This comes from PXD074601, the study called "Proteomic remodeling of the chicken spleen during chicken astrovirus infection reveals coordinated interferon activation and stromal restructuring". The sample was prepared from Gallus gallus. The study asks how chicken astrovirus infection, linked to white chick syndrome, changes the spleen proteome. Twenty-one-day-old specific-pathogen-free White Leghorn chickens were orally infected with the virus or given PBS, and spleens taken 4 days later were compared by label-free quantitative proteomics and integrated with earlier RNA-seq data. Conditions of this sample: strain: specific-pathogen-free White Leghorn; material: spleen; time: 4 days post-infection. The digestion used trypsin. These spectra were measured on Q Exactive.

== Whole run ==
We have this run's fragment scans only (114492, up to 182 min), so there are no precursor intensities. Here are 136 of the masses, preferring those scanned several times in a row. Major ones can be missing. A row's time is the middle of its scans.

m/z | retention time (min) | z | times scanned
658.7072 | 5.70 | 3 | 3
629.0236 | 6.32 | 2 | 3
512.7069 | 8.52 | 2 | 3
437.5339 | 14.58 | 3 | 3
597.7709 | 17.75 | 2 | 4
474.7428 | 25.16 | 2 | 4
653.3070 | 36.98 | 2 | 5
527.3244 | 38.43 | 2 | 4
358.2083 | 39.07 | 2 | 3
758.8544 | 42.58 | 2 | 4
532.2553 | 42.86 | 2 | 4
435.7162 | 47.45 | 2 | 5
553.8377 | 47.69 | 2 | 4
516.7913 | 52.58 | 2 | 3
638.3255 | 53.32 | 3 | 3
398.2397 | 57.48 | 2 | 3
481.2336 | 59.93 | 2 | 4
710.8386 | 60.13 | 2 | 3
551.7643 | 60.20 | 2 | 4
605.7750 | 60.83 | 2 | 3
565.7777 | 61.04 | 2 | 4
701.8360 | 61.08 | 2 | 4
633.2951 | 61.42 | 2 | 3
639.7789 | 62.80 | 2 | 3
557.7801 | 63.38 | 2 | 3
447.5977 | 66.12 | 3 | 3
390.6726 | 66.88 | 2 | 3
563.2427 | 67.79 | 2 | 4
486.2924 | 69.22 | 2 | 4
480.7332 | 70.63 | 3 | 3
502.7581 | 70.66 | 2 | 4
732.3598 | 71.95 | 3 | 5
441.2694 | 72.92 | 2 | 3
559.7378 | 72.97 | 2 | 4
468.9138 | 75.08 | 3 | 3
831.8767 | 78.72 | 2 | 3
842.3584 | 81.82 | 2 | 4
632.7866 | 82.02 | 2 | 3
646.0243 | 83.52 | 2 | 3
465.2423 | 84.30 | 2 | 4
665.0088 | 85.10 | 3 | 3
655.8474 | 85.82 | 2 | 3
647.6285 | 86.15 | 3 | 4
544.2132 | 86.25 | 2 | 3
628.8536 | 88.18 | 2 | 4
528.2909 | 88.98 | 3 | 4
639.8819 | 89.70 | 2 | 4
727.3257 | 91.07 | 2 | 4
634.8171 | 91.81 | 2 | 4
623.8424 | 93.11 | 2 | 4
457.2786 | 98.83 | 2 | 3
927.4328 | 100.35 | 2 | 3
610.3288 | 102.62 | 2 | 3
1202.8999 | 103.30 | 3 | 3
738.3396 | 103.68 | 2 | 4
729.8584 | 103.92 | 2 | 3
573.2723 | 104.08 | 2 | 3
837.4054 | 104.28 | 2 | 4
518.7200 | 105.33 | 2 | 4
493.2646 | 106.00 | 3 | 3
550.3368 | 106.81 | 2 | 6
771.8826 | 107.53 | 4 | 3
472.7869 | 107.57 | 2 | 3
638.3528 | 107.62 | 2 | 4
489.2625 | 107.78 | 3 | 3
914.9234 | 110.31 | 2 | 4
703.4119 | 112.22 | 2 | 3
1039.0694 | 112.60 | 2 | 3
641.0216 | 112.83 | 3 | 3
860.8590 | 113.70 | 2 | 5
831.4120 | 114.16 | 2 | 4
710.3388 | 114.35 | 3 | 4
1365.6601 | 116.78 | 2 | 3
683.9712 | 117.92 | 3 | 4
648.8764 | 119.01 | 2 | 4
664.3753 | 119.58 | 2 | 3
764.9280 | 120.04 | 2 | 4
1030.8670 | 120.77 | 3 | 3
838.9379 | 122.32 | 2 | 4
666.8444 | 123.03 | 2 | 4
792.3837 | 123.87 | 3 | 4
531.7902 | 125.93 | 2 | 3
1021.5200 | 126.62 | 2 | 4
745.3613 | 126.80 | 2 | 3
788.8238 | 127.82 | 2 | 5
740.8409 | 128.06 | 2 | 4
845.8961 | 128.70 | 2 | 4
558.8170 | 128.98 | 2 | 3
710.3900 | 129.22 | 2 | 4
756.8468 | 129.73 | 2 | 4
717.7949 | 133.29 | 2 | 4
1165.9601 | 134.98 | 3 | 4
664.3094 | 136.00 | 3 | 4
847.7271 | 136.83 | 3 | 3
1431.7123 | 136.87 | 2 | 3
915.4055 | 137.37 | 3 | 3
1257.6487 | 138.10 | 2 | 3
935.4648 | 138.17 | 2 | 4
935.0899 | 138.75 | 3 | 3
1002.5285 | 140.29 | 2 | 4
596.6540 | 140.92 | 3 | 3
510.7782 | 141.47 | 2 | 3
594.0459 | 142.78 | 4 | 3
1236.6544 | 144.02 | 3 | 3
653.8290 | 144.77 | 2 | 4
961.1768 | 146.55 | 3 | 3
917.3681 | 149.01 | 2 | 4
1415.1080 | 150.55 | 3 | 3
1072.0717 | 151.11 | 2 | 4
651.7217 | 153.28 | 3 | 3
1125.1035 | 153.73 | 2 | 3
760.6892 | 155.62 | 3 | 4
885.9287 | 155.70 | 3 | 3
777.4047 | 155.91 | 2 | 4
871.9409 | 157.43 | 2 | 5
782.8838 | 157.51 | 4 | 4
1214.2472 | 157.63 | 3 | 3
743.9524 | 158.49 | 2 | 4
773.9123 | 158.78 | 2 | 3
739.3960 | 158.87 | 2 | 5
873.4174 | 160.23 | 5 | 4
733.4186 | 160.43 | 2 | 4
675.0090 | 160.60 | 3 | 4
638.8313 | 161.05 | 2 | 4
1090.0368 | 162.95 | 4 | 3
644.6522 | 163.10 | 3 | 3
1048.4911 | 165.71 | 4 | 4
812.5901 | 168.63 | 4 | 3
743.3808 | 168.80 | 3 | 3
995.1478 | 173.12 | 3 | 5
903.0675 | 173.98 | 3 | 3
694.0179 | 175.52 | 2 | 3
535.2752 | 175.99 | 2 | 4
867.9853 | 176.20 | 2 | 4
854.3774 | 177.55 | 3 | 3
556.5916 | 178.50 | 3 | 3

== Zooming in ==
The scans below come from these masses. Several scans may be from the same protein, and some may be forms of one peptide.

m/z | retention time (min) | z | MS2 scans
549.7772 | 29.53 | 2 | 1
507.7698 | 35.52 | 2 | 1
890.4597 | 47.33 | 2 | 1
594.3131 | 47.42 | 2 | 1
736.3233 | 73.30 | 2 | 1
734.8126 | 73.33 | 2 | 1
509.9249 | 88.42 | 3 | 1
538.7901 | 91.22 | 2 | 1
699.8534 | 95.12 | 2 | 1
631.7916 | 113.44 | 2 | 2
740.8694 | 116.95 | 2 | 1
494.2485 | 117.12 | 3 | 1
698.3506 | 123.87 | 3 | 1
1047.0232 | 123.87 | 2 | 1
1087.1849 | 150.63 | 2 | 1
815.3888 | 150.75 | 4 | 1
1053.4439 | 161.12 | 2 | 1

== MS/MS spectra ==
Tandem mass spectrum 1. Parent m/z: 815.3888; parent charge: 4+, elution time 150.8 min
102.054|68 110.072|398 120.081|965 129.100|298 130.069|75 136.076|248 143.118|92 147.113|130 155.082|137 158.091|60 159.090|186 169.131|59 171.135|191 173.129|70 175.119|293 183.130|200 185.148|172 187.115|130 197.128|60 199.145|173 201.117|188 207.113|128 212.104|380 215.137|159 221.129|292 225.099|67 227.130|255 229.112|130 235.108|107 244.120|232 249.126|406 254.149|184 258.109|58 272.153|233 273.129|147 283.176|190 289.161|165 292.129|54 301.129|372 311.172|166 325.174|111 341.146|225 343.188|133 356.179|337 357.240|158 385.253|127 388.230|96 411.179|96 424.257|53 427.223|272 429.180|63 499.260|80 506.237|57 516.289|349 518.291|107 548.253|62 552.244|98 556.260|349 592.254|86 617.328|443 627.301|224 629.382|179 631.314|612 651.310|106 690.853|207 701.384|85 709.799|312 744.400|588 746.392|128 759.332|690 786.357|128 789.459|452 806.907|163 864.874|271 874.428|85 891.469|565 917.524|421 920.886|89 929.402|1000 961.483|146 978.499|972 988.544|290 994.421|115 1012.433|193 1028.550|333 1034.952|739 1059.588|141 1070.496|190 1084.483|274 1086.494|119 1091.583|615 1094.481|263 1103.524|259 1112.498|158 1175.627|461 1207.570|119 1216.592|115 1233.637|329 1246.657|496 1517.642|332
Peak identities:
* 175.119 = y1
* 289.161 = y2
* 388.230 = y3
* 516.289 = y4
* 631.314 = y5
* 744.400 = y6
* 891.469 = y7
* 978.499 = y8
* 1091.583 = y9
* 701.384 = y13 2+
* 301.129 = b2
* 592.254 = b4
* 1012.433 = b7
* 709.799 = b11 2+
* 759.332 = b12 2+
* 864.874 = b14 2+
* 929.402 = b15 2+
* 1034.952 = b18 2+
* 1084.483 = b19 2+
* 158.091 = y1-NH3
* 499.260 = y4-NH3
* 961.483 = y8-NH3
* 411.179 = b3-H2O
* 994.421 = b7-H2O
* 920.886 = b15-NH3 2+
* 155.082 = internal PG
* 197.128 = internal VP
* 207.113 = internal FS-CO
* 212.104 = internal PN
* 235.108 = internal FS
* 254.149 = internal GVP
* 292.129 = internal YQ
* 311.172 = internal VPN
* 341.146 = internal PNE
* 424.257 = internal PGGVL
* 506.237 = internal PDHGV
* 552.244 = internal PNEPGG
* 102.054 = immonium E
* 110.072 = immonium H
* 120.081 = immonium F
* 136.076 = immonium Y
* 159.090 = immonium W
Match: HYQYFSWPDHGVPNEPGGVLSFLDQVNR
Chance of being right: 99%
Alternative assignments: none

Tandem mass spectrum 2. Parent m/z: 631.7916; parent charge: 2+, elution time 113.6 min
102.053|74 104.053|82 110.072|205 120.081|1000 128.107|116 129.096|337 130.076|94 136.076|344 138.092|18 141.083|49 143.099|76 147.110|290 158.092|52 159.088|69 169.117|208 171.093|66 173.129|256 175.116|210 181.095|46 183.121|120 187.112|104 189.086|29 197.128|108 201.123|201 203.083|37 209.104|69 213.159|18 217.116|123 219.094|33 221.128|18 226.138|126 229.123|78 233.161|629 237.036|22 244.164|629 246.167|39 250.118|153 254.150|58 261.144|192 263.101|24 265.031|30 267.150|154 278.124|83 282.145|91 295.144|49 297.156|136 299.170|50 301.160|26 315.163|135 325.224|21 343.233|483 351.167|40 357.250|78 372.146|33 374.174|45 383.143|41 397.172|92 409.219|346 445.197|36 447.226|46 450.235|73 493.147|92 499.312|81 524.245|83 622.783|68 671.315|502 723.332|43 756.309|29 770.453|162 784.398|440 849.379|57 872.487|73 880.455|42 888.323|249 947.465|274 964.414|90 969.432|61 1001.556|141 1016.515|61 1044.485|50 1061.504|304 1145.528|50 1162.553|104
Peak identities:
* 147.110 = y1
* 244.164 = y2
* 357.250 = y3
* 849.379 = y7
* 964.414 = y8
* 299.170 = b3
* 282.145 = b3-NH3
* 397.172 = b4-NH3
* 888.323 = b8-H2O
* 158.092 = a2
* 622.783 = p-H2O 2+
Match: QGLDC[+45.9877]DIDIPK
Chance of being right: 98%
Alternative assignments: none

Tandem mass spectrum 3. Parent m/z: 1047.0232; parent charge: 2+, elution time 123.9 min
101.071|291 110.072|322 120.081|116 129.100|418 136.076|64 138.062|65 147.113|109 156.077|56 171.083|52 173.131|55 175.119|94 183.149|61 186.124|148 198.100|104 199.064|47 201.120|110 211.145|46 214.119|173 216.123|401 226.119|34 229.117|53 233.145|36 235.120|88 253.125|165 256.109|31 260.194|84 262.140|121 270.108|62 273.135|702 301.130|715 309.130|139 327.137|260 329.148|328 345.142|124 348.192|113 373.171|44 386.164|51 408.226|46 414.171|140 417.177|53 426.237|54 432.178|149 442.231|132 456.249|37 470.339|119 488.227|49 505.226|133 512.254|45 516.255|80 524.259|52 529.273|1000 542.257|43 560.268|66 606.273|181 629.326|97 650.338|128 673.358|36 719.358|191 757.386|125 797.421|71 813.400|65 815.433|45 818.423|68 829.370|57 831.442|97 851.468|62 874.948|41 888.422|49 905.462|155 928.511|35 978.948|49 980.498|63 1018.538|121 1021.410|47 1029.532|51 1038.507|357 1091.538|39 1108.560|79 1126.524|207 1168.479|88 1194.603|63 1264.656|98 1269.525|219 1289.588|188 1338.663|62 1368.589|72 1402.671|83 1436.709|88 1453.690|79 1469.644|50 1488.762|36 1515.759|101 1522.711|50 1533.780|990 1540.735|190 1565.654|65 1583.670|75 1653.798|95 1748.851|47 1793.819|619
Peak identities:
* 147.113 = y1
* 262.140 = y2
* 505.226 = y4
* 606.273 = y5
* 719.358 = y6
* 818.423 = y7
* 905.462 = y8
* 1018.538 = y9
* 1533.780 = y14
* 831.442 = y15 2+
* 345.142 = b3
* 560.268 = b5
* 829.370 = b8
* 373.171 = y3-H2O
* 1515.759 = y14-H2O
* 542.257 = b5-H2O
* 1038.507 = p-NH3 2+
* 270.108 = internal PGD
* 417.177 = internal PGDF
* 629.326 = internal PGDFVL
* 101.071 = immonium Q
* 120.081 = immonium F
Match: ESQSKPGDFVLSVLTNEDK
Chance of being right: 99%
Alternative assignments: none

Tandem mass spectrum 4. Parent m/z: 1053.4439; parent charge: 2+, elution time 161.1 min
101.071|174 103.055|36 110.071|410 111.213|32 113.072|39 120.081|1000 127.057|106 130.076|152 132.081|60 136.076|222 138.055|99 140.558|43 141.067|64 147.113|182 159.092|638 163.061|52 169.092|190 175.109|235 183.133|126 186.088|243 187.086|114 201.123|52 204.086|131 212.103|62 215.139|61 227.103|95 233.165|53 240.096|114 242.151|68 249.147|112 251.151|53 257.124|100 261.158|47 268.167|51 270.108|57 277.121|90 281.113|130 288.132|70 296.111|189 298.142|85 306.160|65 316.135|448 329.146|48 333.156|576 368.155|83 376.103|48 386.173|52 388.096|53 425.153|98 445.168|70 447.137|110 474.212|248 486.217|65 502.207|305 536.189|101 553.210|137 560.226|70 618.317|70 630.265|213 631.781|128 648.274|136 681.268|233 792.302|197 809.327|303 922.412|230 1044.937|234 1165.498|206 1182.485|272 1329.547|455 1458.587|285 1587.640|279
Peak identities:
* 147.113 = y1
* 296.111 = y2
* 425.153 = y3
* 553.210 = y4
* 681.268 = y5
* 809.327 = y6
* 922.412 = y7
* 1182.485 = y9
* 1329.547 = y10
* 1458.587 = y11
* 1587.640 = y12
* 186.088 = b2
* 333.156 = b3
* 648.274 = b5
* 536.189 = y4-NH3
* 792.302 = y6-NH3
* 316.135 = b3-NH3
* 502.207 = b4-NH3
* 630.265 = b5-H2O
* 101.071 = a1
* 1044.937 = p-NH3 2+
* 242.151 = internal LQ
* 257.124 = internal QQ
* 277.121 = internal EF
* 445.168 = internal WEE
* 120.081 = immonium F
* 159.092 = immonium W
Match: QGFWEEFEMLQQQEC[+45.9877]K
Chance of being right: 99%
Alternative assignments: none

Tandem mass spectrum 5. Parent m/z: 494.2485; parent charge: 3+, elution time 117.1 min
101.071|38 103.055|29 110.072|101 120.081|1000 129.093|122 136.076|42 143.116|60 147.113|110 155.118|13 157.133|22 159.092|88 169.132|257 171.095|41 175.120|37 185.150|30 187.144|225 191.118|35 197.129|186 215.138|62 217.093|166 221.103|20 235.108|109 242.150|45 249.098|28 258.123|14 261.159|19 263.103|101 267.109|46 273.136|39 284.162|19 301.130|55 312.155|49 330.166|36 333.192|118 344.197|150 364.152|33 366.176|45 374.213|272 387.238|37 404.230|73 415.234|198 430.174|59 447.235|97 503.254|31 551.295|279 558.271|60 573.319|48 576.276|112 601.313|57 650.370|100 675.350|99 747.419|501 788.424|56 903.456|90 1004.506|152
Peak identities:
* 147.113 = y1
* 447.235 = y3
* 576.276 = y4
* 675.350 = y5
* 788.424 = y6
* 903.456 = y7
* 1004.506 = y8
* 263.103 = b2
* 364.152 = b3
* 558.271 = y4-H2O
* 601.313 = y10-NH3 2+
* 235.108 = a2
* 312.155 = internal DTL-H2O
* 330.166 = internal DTL
* 366.176 = internal VEH
* 430.174 = internal EHY
* 110.072 = immonium H
* 120.081 = immonium F
* 136.076 = immonium Y
Match: FDTLTDLVEHYK
Chance of being right: 99%
Alternative assignments: none
Probable co-eluting peptide: AGIPVFAWK/2 at m/z 494.78, with b3 242.150, y2 333.192, y3 404.230, y4 551.295, y5 650.370, y6 747.419

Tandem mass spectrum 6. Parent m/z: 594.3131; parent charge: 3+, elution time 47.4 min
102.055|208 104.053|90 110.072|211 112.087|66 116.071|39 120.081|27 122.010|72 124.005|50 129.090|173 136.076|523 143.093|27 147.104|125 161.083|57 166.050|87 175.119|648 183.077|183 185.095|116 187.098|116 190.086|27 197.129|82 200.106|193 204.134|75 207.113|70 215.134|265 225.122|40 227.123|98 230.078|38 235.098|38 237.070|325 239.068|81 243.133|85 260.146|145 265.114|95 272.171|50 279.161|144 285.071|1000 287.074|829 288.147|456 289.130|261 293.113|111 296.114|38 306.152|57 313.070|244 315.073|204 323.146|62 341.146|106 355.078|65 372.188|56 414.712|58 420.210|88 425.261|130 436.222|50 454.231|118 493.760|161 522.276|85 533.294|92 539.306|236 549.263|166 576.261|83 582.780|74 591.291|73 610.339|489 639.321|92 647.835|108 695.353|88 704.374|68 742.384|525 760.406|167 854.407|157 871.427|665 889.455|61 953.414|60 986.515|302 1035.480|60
Peak identities:
* 175.119 = y1
* 272.171 = y2
* 279.161 = y4 2+
* 591.291 = y9 2+
* 647.835 = y10 2+
* 704.374 = y11 2+
* 243.133 = b2
* 539.306 = y4-H2O
* 582.780 = y9-NH3 2+
* 639.321 = y10-NH3 2+
* 225.122 = b2-H2O
* 102.055 = a1
* 110.072 = immonium H
* 112.087 = immonium R-NH3
Match: ELEILHTDRDERPR picked at isotope +2
Chance of being right: 99%
Alternative assignments: none

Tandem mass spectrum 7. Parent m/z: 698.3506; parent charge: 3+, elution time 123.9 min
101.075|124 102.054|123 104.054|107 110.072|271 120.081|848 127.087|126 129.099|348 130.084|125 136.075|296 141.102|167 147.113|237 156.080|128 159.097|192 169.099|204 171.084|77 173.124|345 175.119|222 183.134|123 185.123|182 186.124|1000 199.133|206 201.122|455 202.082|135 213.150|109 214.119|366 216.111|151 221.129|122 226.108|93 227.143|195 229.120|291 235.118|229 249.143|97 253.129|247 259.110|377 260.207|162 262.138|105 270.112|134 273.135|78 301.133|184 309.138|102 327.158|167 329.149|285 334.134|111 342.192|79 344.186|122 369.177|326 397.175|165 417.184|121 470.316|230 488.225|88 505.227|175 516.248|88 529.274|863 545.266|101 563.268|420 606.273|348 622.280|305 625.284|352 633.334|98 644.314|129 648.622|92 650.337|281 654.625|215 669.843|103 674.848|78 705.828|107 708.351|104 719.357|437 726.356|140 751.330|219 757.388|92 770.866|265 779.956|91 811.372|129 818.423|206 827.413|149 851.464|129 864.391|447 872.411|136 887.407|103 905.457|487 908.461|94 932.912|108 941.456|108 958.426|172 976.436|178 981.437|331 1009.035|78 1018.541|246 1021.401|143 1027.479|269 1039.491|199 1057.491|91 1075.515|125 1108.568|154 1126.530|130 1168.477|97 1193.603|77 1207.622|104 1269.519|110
Same neutral mass as scan 3, in a different charge state and at about the same time. Shared peaks include that scan's y1, y2, y4, y5, y6, y7, y8 and y9.
Peak identities:
* 147.113 = y1
* 262.138 = y2
* 505.227 = y4
* 606.273 = y5
* 719.357 = y6
* 818.423 = y7
* 905.457 = y8
* 1018.541 = y9
* 976.436 = b9
* 1075.515 = b10
* 130.084 = y1-NH3
* 958.426 = b9-H2O
* 1057.491 = b10-H2O
* 102.054 = a1
* 120.081 = immonium F
Match: ESQSKPGDFVLSVLTNEDK
Chance of being right: 99%
Alternative assignments: none

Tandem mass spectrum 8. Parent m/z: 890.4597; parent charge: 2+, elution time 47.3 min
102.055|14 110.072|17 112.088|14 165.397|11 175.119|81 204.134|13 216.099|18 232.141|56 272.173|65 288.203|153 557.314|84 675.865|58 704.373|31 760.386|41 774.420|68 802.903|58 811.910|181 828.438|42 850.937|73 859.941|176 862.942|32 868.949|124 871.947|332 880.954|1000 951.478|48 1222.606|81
Peak identities:
* 175.119 = y1
* 272.173 = y2
* 557.314 = y4
* 828.438 = y6
* 704.373 = y11 2+
* 951.478 = b8
* 1222.606 = b10
* 802.903 = b13 2+
* 760.386 = y12-NH3 2+
* 102.055 = a1
* 880.954 = p-H2O 2+
* 110.072 = immonium H
* 112.088 = immonium R-NH3
Match: ELEILHTDRDERPR picked at isotope +1
Chance of being right: 75%
Alternative assignments: none

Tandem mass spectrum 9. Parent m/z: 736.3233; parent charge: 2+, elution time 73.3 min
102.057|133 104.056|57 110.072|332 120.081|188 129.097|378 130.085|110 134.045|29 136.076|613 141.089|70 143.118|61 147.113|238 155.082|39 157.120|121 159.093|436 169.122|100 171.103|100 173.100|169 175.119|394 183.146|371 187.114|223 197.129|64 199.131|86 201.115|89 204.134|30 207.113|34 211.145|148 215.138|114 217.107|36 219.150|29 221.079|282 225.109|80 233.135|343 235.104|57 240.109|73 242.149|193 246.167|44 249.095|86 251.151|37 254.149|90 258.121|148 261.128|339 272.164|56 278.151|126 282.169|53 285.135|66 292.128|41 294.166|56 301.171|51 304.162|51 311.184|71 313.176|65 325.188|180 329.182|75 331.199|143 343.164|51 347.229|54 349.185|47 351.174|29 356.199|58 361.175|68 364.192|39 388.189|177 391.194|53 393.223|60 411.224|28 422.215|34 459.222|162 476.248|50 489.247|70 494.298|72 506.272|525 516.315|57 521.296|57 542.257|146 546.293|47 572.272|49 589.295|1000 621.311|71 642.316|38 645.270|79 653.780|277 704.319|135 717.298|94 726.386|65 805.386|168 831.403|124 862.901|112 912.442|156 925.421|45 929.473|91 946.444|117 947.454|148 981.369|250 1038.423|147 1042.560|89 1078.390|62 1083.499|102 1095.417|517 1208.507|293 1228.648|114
Peak identities:
* 175.119 = y1
* 304.162 = y2
* 391.194 = y3
* 589.295 = y5
* 704.319 = y6
* 981.369 = y8
* 1095.417 = y9
* 1208.507 = y10
* 261.128 = b2
* 572.272 = y5-NH3
* 1078.390 = y9-NH3
* 356.199 = b3-H2O
* 325.188 = internal PLN
* 102.057 = immonium E
* 136.076 = immonium Y
Match: YPLNC[+45.9877]QDPTSER picked at isotope +3
Chance of being right: 90%
Alternative assignments: none

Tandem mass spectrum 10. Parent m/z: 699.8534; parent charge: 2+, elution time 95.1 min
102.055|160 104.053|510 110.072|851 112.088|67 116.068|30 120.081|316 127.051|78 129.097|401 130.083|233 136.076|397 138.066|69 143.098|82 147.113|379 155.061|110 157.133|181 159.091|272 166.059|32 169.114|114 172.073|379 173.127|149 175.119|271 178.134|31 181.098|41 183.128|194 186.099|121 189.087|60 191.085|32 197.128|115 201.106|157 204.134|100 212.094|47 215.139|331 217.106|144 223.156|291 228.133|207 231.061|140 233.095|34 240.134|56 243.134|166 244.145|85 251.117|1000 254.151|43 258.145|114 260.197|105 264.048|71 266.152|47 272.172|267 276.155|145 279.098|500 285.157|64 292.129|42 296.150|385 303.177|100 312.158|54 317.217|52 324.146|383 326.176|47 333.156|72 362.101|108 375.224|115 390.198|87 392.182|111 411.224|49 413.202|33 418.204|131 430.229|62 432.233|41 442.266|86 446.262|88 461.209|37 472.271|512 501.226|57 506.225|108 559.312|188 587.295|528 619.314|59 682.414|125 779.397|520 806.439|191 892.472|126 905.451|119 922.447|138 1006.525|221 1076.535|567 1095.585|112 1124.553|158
Peak identities:
* 147.113 = y1
* 276.155 = y2
* 375.224 = y3
* 472.271 = y4
* 559.312 = y5
* 779.397 = y7
* 390.198 = y7 2+
* 892.472 = y8
* 1006.525 = y9
* 279.098 = b2
* 392.182 = b3
* 506.225 = b4
* 619.314 = b5
* 258.145 = y2-H2O
* 285.157 = internal NIG
* 413.202 = internal SPVE
* 102.055 = immonium E
* 136.076 = immonium Y
Match: DYLNIGYSPVEK picked at isotope +1
Chance of being right: 99%
Alternative assignments: none

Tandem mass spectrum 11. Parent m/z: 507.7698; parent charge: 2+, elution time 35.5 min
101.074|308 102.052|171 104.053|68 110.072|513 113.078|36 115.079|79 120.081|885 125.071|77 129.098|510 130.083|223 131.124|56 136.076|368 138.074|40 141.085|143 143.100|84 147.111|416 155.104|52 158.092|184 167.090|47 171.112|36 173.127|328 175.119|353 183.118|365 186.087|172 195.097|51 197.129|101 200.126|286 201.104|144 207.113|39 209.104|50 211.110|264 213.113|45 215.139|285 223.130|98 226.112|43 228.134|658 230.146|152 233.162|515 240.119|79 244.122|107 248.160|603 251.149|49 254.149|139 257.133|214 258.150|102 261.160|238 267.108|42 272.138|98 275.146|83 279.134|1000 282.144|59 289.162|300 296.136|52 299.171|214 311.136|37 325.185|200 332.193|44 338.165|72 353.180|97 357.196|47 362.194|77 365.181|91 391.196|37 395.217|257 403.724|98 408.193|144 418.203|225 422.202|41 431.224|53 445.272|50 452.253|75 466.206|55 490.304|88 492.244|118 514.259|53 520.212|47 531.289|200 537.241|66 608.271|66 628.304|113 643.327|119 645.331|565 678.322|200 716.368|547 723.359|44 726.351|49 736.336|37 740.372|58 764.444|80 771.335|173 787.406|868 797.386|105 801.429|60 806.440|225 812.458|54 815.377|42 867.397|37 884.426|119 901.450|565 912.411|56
Peak identities:
* 175.119 = y1
* 289.162 = y2
* 418.203 = y3
* 531.289 = y4
* 645.331 = y5
* 716.368 = y6
* 787.406 = y7
* 901.450 = y8
* 228.134 = b2
* 299.171 = b3
* 158.092 = y1-NH3
* 272.138 = y2-NH3
* 514.259 = y4-NH3
* 628.304 = y5-NH3
* 884.426 = y8-NH3
* 211.110 = b2-NH3
* 282.144 = b3-NH3
* 353.180 = b4-NH3
Match: INAANIENR
Chance of being right: 99%
Alternative assignments: none

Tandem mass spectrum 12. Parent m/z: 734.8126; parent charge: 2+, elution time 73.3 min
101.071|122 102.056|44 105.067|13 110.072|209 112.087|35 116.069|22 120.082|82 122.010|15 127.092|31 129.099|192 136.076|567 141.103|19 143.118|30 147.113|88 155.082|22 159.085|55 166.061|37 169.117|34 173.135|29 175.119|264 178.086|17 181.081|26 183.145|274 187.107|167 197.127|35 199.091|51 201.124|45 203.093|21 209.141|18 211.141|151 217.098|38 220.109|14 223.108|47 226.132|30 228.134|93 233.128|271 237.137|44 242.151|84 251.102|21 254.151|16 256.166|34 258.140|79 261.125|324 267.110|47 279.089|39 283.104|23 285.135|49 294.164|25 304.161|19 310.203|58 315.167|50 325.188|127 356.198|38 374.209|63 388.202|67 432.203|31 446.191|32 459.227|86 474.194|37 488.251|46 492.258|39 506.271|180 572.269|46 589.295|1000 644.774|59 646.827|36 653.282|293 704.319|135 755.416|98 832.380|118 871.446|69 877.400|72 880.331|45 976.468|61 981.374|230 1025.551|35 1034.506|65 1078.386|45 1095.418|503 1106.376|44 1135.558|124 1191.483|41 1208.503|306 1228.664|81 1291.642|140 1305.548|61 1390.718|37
Peak identities:
* 175.119 = y1
* 304.161 = y2
* 589.295 = y5
* 704.319 = y6
* 832.380 = y7
* 981.374 = y8
* 1095.418 = y9
* 1208.503 = y10
* 1305.548 = y11
* 653.282 = y11 2+
* 261.125 = b2
* 374.209 = b3
* 488.251 = b4
* 880.331 = b7
* 572.269 = y5-NH3
* 1078.386 = y9-NH3
* 1191.483 = y10-NH3
* 644.774 = y11-NH3 2+
* 356.198 = b3-H2O
* 233.128 = a2
* 228.134 = internal LN
* 325.188 = internal PLN
* 101.071 = immonium Q
* 102.056 = immonium E
* 112.087 = immonium R-NH3
* 136.076 = immonium Y
Match: YPLNC[+45.9877]QDPTSER
Chance of being right: 99%
Alternative assignments: none

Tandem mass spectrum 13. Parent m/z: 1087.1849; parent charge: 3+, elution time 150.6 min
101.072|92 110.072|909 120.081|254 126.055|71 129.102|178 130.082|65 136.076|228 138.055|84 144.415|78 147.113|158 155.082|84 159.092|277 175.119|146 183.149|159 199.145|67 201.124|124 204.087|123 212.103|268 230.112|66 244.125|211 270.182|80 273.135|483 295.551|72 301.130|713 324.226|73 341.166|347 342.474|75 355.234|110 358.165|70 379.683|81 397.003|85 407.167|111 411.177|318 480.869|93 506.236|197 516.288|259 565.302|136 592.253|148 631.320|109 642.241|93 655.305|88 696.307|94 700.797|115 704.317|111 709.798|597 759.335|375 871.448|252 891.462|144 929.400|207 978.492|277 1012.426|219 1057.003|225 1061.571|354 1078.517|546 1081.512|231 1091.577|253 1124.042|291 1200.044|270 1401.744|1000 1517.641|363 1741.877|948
Peak identities:
* 175.119 = y1
* 516.288 = y4
* 631.320 = y5
* 891.462 = y7
* 978.492 = y8
* 1091.577 = y9
* 1401.744 = y13
* 1741.877 = y16
* 871.448 = y16 2+
* 1124.042 = y21 2+
* 301.130 = b2
* 592.253 = b4
* 1012.426 = b7
* 709.798 = b11 2+
* 1517.641 = b12
* 759.335 = b12 2+
* 929.400 = b15 2+
* 411.177 = b3-H2O
* 700.797 = b11-H2O 2+
* 273.135 = a2
* 155.082 = internal PG
* 201.124 = internal LS
* 212.103 = internal PN
* 270.182 = internal GVL
* 407.167 = internal PDHG
* 506.236 = internal PDHGV
* 101.072 = immonium Q
* 110.072 = immonium H
* 120.081 = immonium F
* 136.076 = immonium Y
* 159.092 = immonium W
Match: HYQYFSWPDHGVPNEPGGVLSFLDQVNR picked at isotope +1
Chance of being right: 90%
Alternative assignments: none

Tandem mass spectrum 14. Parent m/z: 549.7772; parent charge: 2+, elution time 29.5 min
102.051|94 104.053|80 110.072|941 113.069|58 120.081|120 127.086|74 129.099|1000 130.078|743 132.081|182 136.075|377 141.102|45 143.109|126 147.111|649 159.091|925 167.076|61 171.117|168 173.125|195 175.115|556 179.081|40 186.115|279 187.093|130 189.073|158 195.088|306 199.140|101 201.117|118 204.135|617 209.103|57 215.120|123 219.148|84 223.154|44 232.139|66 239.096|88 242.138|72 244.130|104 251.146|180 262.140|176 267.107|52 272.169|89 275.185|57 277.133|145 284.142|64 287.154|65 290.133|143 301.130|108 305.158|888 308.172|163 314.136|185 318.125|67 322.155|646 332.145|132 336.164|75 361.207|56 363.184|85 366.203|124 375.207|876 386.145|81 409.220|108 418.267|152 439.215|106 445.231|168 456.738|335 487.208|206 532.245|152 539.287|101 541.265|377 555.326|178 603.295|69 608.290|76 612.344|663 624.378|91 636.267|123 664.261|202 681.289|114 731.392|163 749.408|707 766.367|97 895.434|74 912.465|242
Peak identities:
* 147.111 = y1
* 204.135 = y2
* 418.267 = y4
* 555.326 = y5
* 612.344 = y6
* 749.408 = y7
* 375.207 = y7 2+
* 912.465 = y8
* 456.738 = y8 2+
* 487.208 = b3
* 681.289 = b5
* 731.392 = y7-H2O
* 366.203 = y7-H2O 2+
* 439.215 = b7-H2O 2+
* 322.155 = a2
* 541.265 = p-NH3 2+
* 195.088 = internal HG
* 301.130 = internal YH
* 308.172 = internal GHL
* 332.145 = internal HGH
* 409.220 = internal GHLT
* 445.231 = internal HGHL
* 110.072 = immonium H
* 136.075 = immonium Y
* 159.091 = immonium W
Match: WYHGHLTGK
Chance of being right: 99%
Alternative assignments: none

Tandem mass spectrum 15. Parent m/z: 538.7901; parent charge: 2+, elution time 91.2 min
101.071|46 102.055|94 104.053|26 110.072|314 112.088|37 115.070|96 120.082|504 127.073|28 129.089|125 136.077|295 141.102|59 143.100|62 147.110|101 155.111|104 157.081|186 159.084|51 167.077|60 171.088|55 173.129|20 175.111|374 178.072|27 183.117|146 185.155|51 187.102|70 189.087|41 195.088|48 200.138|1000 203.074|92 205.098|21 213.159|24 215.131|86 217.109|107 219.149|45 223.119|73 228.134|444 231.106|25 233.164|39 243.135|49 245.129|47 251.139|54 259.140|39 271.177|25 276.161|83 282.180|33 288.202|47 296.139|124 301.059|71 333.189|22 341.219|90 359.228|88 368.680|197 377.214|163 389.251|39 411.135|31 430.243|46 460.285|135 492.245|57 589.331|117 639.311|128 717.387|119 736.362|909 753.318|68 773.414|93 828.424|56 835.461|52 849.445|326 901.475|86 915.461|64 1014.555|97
Peak identities:
* 377.214 = y3
* 492.245 = y4
* 639.311 = y5
* 736.362 = y6
* 849.445 = y7
* 228.134 = b2
* 341.219 = b3
* 259.140 = y2-NH3
* 200.138 = a2
* 245.129 = internal PF
* 112.088 = immonium R-NH3
* 120.082 = immonium F
Match: NILPFDTTR
Chance of being right: 99%
Alternative assignments: none
Probable co-eluting peptide: AASHQEEFGAEALTR/3 at m/z 539.59, with y3 389.251, y4 460.285, y5 589.331, y7 717.387, b7 753.318

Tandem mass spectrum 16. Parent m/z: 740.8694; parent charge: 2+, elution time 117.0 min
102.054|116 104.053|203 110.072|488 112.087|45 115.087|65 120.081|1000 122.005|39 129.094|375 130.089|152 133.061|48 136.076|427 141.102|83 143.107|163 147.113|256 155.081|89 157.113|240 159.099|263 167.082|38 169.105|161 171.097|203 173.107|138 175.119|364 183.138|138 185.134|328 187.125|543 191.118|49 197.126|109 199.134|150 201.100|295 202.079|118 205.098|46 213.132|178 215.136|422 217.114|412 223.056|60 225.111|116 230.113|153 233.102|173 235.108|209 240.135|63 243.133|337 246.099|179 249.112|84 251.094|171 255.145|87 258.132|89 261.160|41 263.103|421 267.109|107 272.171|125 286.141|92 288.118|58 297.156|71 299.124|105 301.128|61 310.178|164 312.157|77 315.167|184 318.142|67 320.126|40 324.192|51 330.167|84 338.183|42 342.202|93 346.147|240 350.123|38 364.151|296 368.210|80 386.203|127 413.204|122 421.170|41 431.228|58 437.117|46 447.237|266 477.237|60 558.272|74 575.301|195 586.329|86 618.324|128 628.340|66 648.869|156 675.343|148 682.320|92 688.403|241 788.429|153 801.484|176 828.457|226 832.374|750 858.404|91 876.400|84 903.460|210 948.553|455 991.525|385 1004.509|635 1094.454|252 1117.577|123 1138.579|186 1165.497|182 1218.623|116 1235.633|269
The same neutral mass as scan 5, at another charge and at about the same time. The peaks in common include that scan's b2, b3, y1, y3, y5, y6, y7 and y8.
Peak identities:
* 147.113 = y1
* 310.178 = y2
* 447.237 = y3
* 675.343 = y5
* 788.429 = y6
* 903.460 = y7
* 1004.509 = y8
* 1117.577 = y9
* 1218.623 = y10
* 263.103 = b2
* 364.151 = b3
* 477.237 = b4
* 130.089 = y1-NH3
* 558.272 = y4-H2O
* 386.203 = y6-NH3 2+
* 235.108 = a2
* 312.157 = internal DTL-H2O
* 324.192 = internal LVE-H2O
* 330.167 = internal DTL
* 342.202 = internal LVE
* 102.054 = immonium E
* 110.072 = immonium H
* 120.081 = immonium F
* 136.076 = immonium Y
Match: FDTLTDLVEHYK
Chance of being right: 99%
Alternative assignments: none

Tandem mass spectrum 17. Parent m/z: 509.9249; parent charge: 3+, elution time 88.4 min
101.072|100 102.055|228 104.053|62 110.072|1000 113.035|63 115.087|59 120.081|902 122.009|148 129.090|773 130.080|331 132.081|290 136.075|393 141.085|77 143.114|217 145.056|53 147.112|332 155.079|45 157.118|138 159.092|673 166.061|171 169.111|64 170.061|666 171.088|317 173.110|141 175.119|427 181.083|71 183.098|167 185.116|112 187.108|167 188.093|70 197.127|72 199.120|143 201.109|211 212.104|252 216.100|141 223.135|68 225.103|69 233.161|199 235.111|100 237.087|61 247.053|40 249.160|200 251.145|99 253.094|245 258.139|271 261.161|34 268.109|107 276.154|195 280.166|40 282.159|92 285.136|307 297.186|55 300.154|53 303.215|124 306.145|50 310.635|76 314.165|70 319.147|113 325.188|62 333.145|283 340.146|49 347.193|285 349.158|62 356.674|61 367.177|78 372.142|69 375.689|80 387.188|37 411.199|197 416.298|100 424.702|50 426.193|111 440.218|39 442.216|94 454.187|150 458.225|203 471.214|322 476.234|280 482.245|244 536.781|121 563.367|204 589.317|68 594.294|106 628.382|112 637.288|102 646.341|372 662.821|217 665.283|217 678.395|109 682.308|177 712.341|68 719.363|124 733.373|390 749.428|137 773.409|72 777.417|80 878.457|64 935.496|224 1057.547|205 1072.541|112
Peak identities:
* 147.112 = y1
* 276.154 = y2
* 347.193 = y3
* 476.234 = y4
* 589.317 = y5
* 646.341 = y6
* 733.373 = y7
* 1057.547 = y10
* 471.214 = b3
* 682.308 = b5
* 458.225 = y4-H2O
* 662.821 = y12-NH3 2+
* 665.283 = b5-NH3
* 333.145 = b5-NH3 2+
* 300.154 = internal GIE
* 325.188 = internal PNI
* 349.158 = internal HPN
* 387.188 = internal SGIE
* 102.055 = immonium E
* 110.072 = immonium H
* 120.081 = immonium F
* 159.092 = immonium W
Match: WFHPNISGIEAEK
Chance of being right: 99%
Alternative assignments: none

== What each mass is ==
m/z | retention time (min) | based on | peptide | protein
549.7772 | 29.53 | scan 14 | WYHGHLTGK | Tyrosine-protein phosphatase non-receptor type (A0A8V0ZLS3)
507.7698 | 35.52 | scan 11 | INAANIENR | Tyrosine-protein phosphatase non-receptor type (A0A8V0ZLS3)
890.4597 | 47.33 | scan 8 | ELEILHTDRDERPR picked at isotope +1 (uncertain) | Tyrosine-protein phosphatase non-receptor type (A0A8V0ZLS3), if the peptide is right
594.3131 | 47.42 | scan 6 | ELEILHTDRDERPR picked at isotope +2 | Tyrosine-protein phosphatase non-receptor type (A0A8V0ZLS3)
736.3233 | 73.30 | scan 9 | YPLNC[+45.9877]QDPTSER picked at isotope +3 | Tyrosine-protein phosphatase non-receptor type (A0A8V0ZLS3)
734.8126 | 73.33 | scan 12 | YPLNC[+45.9877]QDPTSER | Tyrosine-protein phosphatase non-receptor type (A0A8V0ZLS3)
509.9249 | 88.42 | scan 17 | WFHPNISGIEAEK | Tyrosine-protein phosphatase non-receptor type (A0A8V0ZLS3)
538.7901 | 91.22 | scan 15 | NILPFDTTR | Tyrosine-protein phosphatase non-receptor type (A0A8V0ZLS3)
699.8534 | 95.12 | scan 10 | DYLNIGYSPVEK picked at isotope +1 | Tyrosine-protein phosphatase non-receptor type (A0A8V0ZLS3)
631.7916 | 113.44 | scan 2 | QGLDC[+45.9877]DIDIPK | Tyrosine-protein phosphatase non-receptor type (A0A8V0ZLS3)
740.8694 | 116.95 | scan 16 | FDTLTDLVEHYK | Tyrosine-protein phosphatase non-receptor type (A0A8V0ZLS3)
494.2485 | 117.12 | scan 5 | FDTLTDLVEHYK | Tyrosine-protein phosphatase non-receptor type (A0A8V0ZLS3)
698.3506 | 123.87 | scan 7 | ESQSKPGDFVLSVLTNEDK | Tyrosine-protein phosphatase non-receptor type (A0A8V0ZLS3)
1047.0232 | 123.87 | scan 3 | ESQSKPGDFVLSVLTNEDK | Tyrosine-protein phosphatase non-receptor type (A0A8V0ZLS3)
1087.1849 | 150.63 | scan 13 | HYQYFSWPDHGVPNEPGGVLSFLDQVNR picked at isotope +1 | Tyrosine-protein phosphatase non-receptor type (A0A8V0ZLS3)
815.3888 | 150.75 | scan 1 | HYQYFSWPDHGVPNEPGGVLSFLDQVNR | Tyrosine-protein phosphatase non-receptor type (A0A8V0ZLS3)
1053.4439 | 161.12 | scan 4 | QGFWEEFEMLQQQEC[+45.9877]K | Tyrosine-protein phosphatase non-receptor type (A0A8V0ZLS3)

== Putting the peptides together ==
- Scans 1, 2, 3, 4, 5, 6, 7, 9, 10, 11, 12, 13, 14, 15, 16 and 17: 12 peptides of Tyrosine-protein phosphatase non-receptor type (LOC419429, A0A8V0ZLS3). These scans cover residues 6-18, 100-120, 139-157, 188-199, 222-230, 246-261, 282-290, 400-413, 417-444, 482-492 and 541-552 of its 594 residues. Scan 8 may belong here too.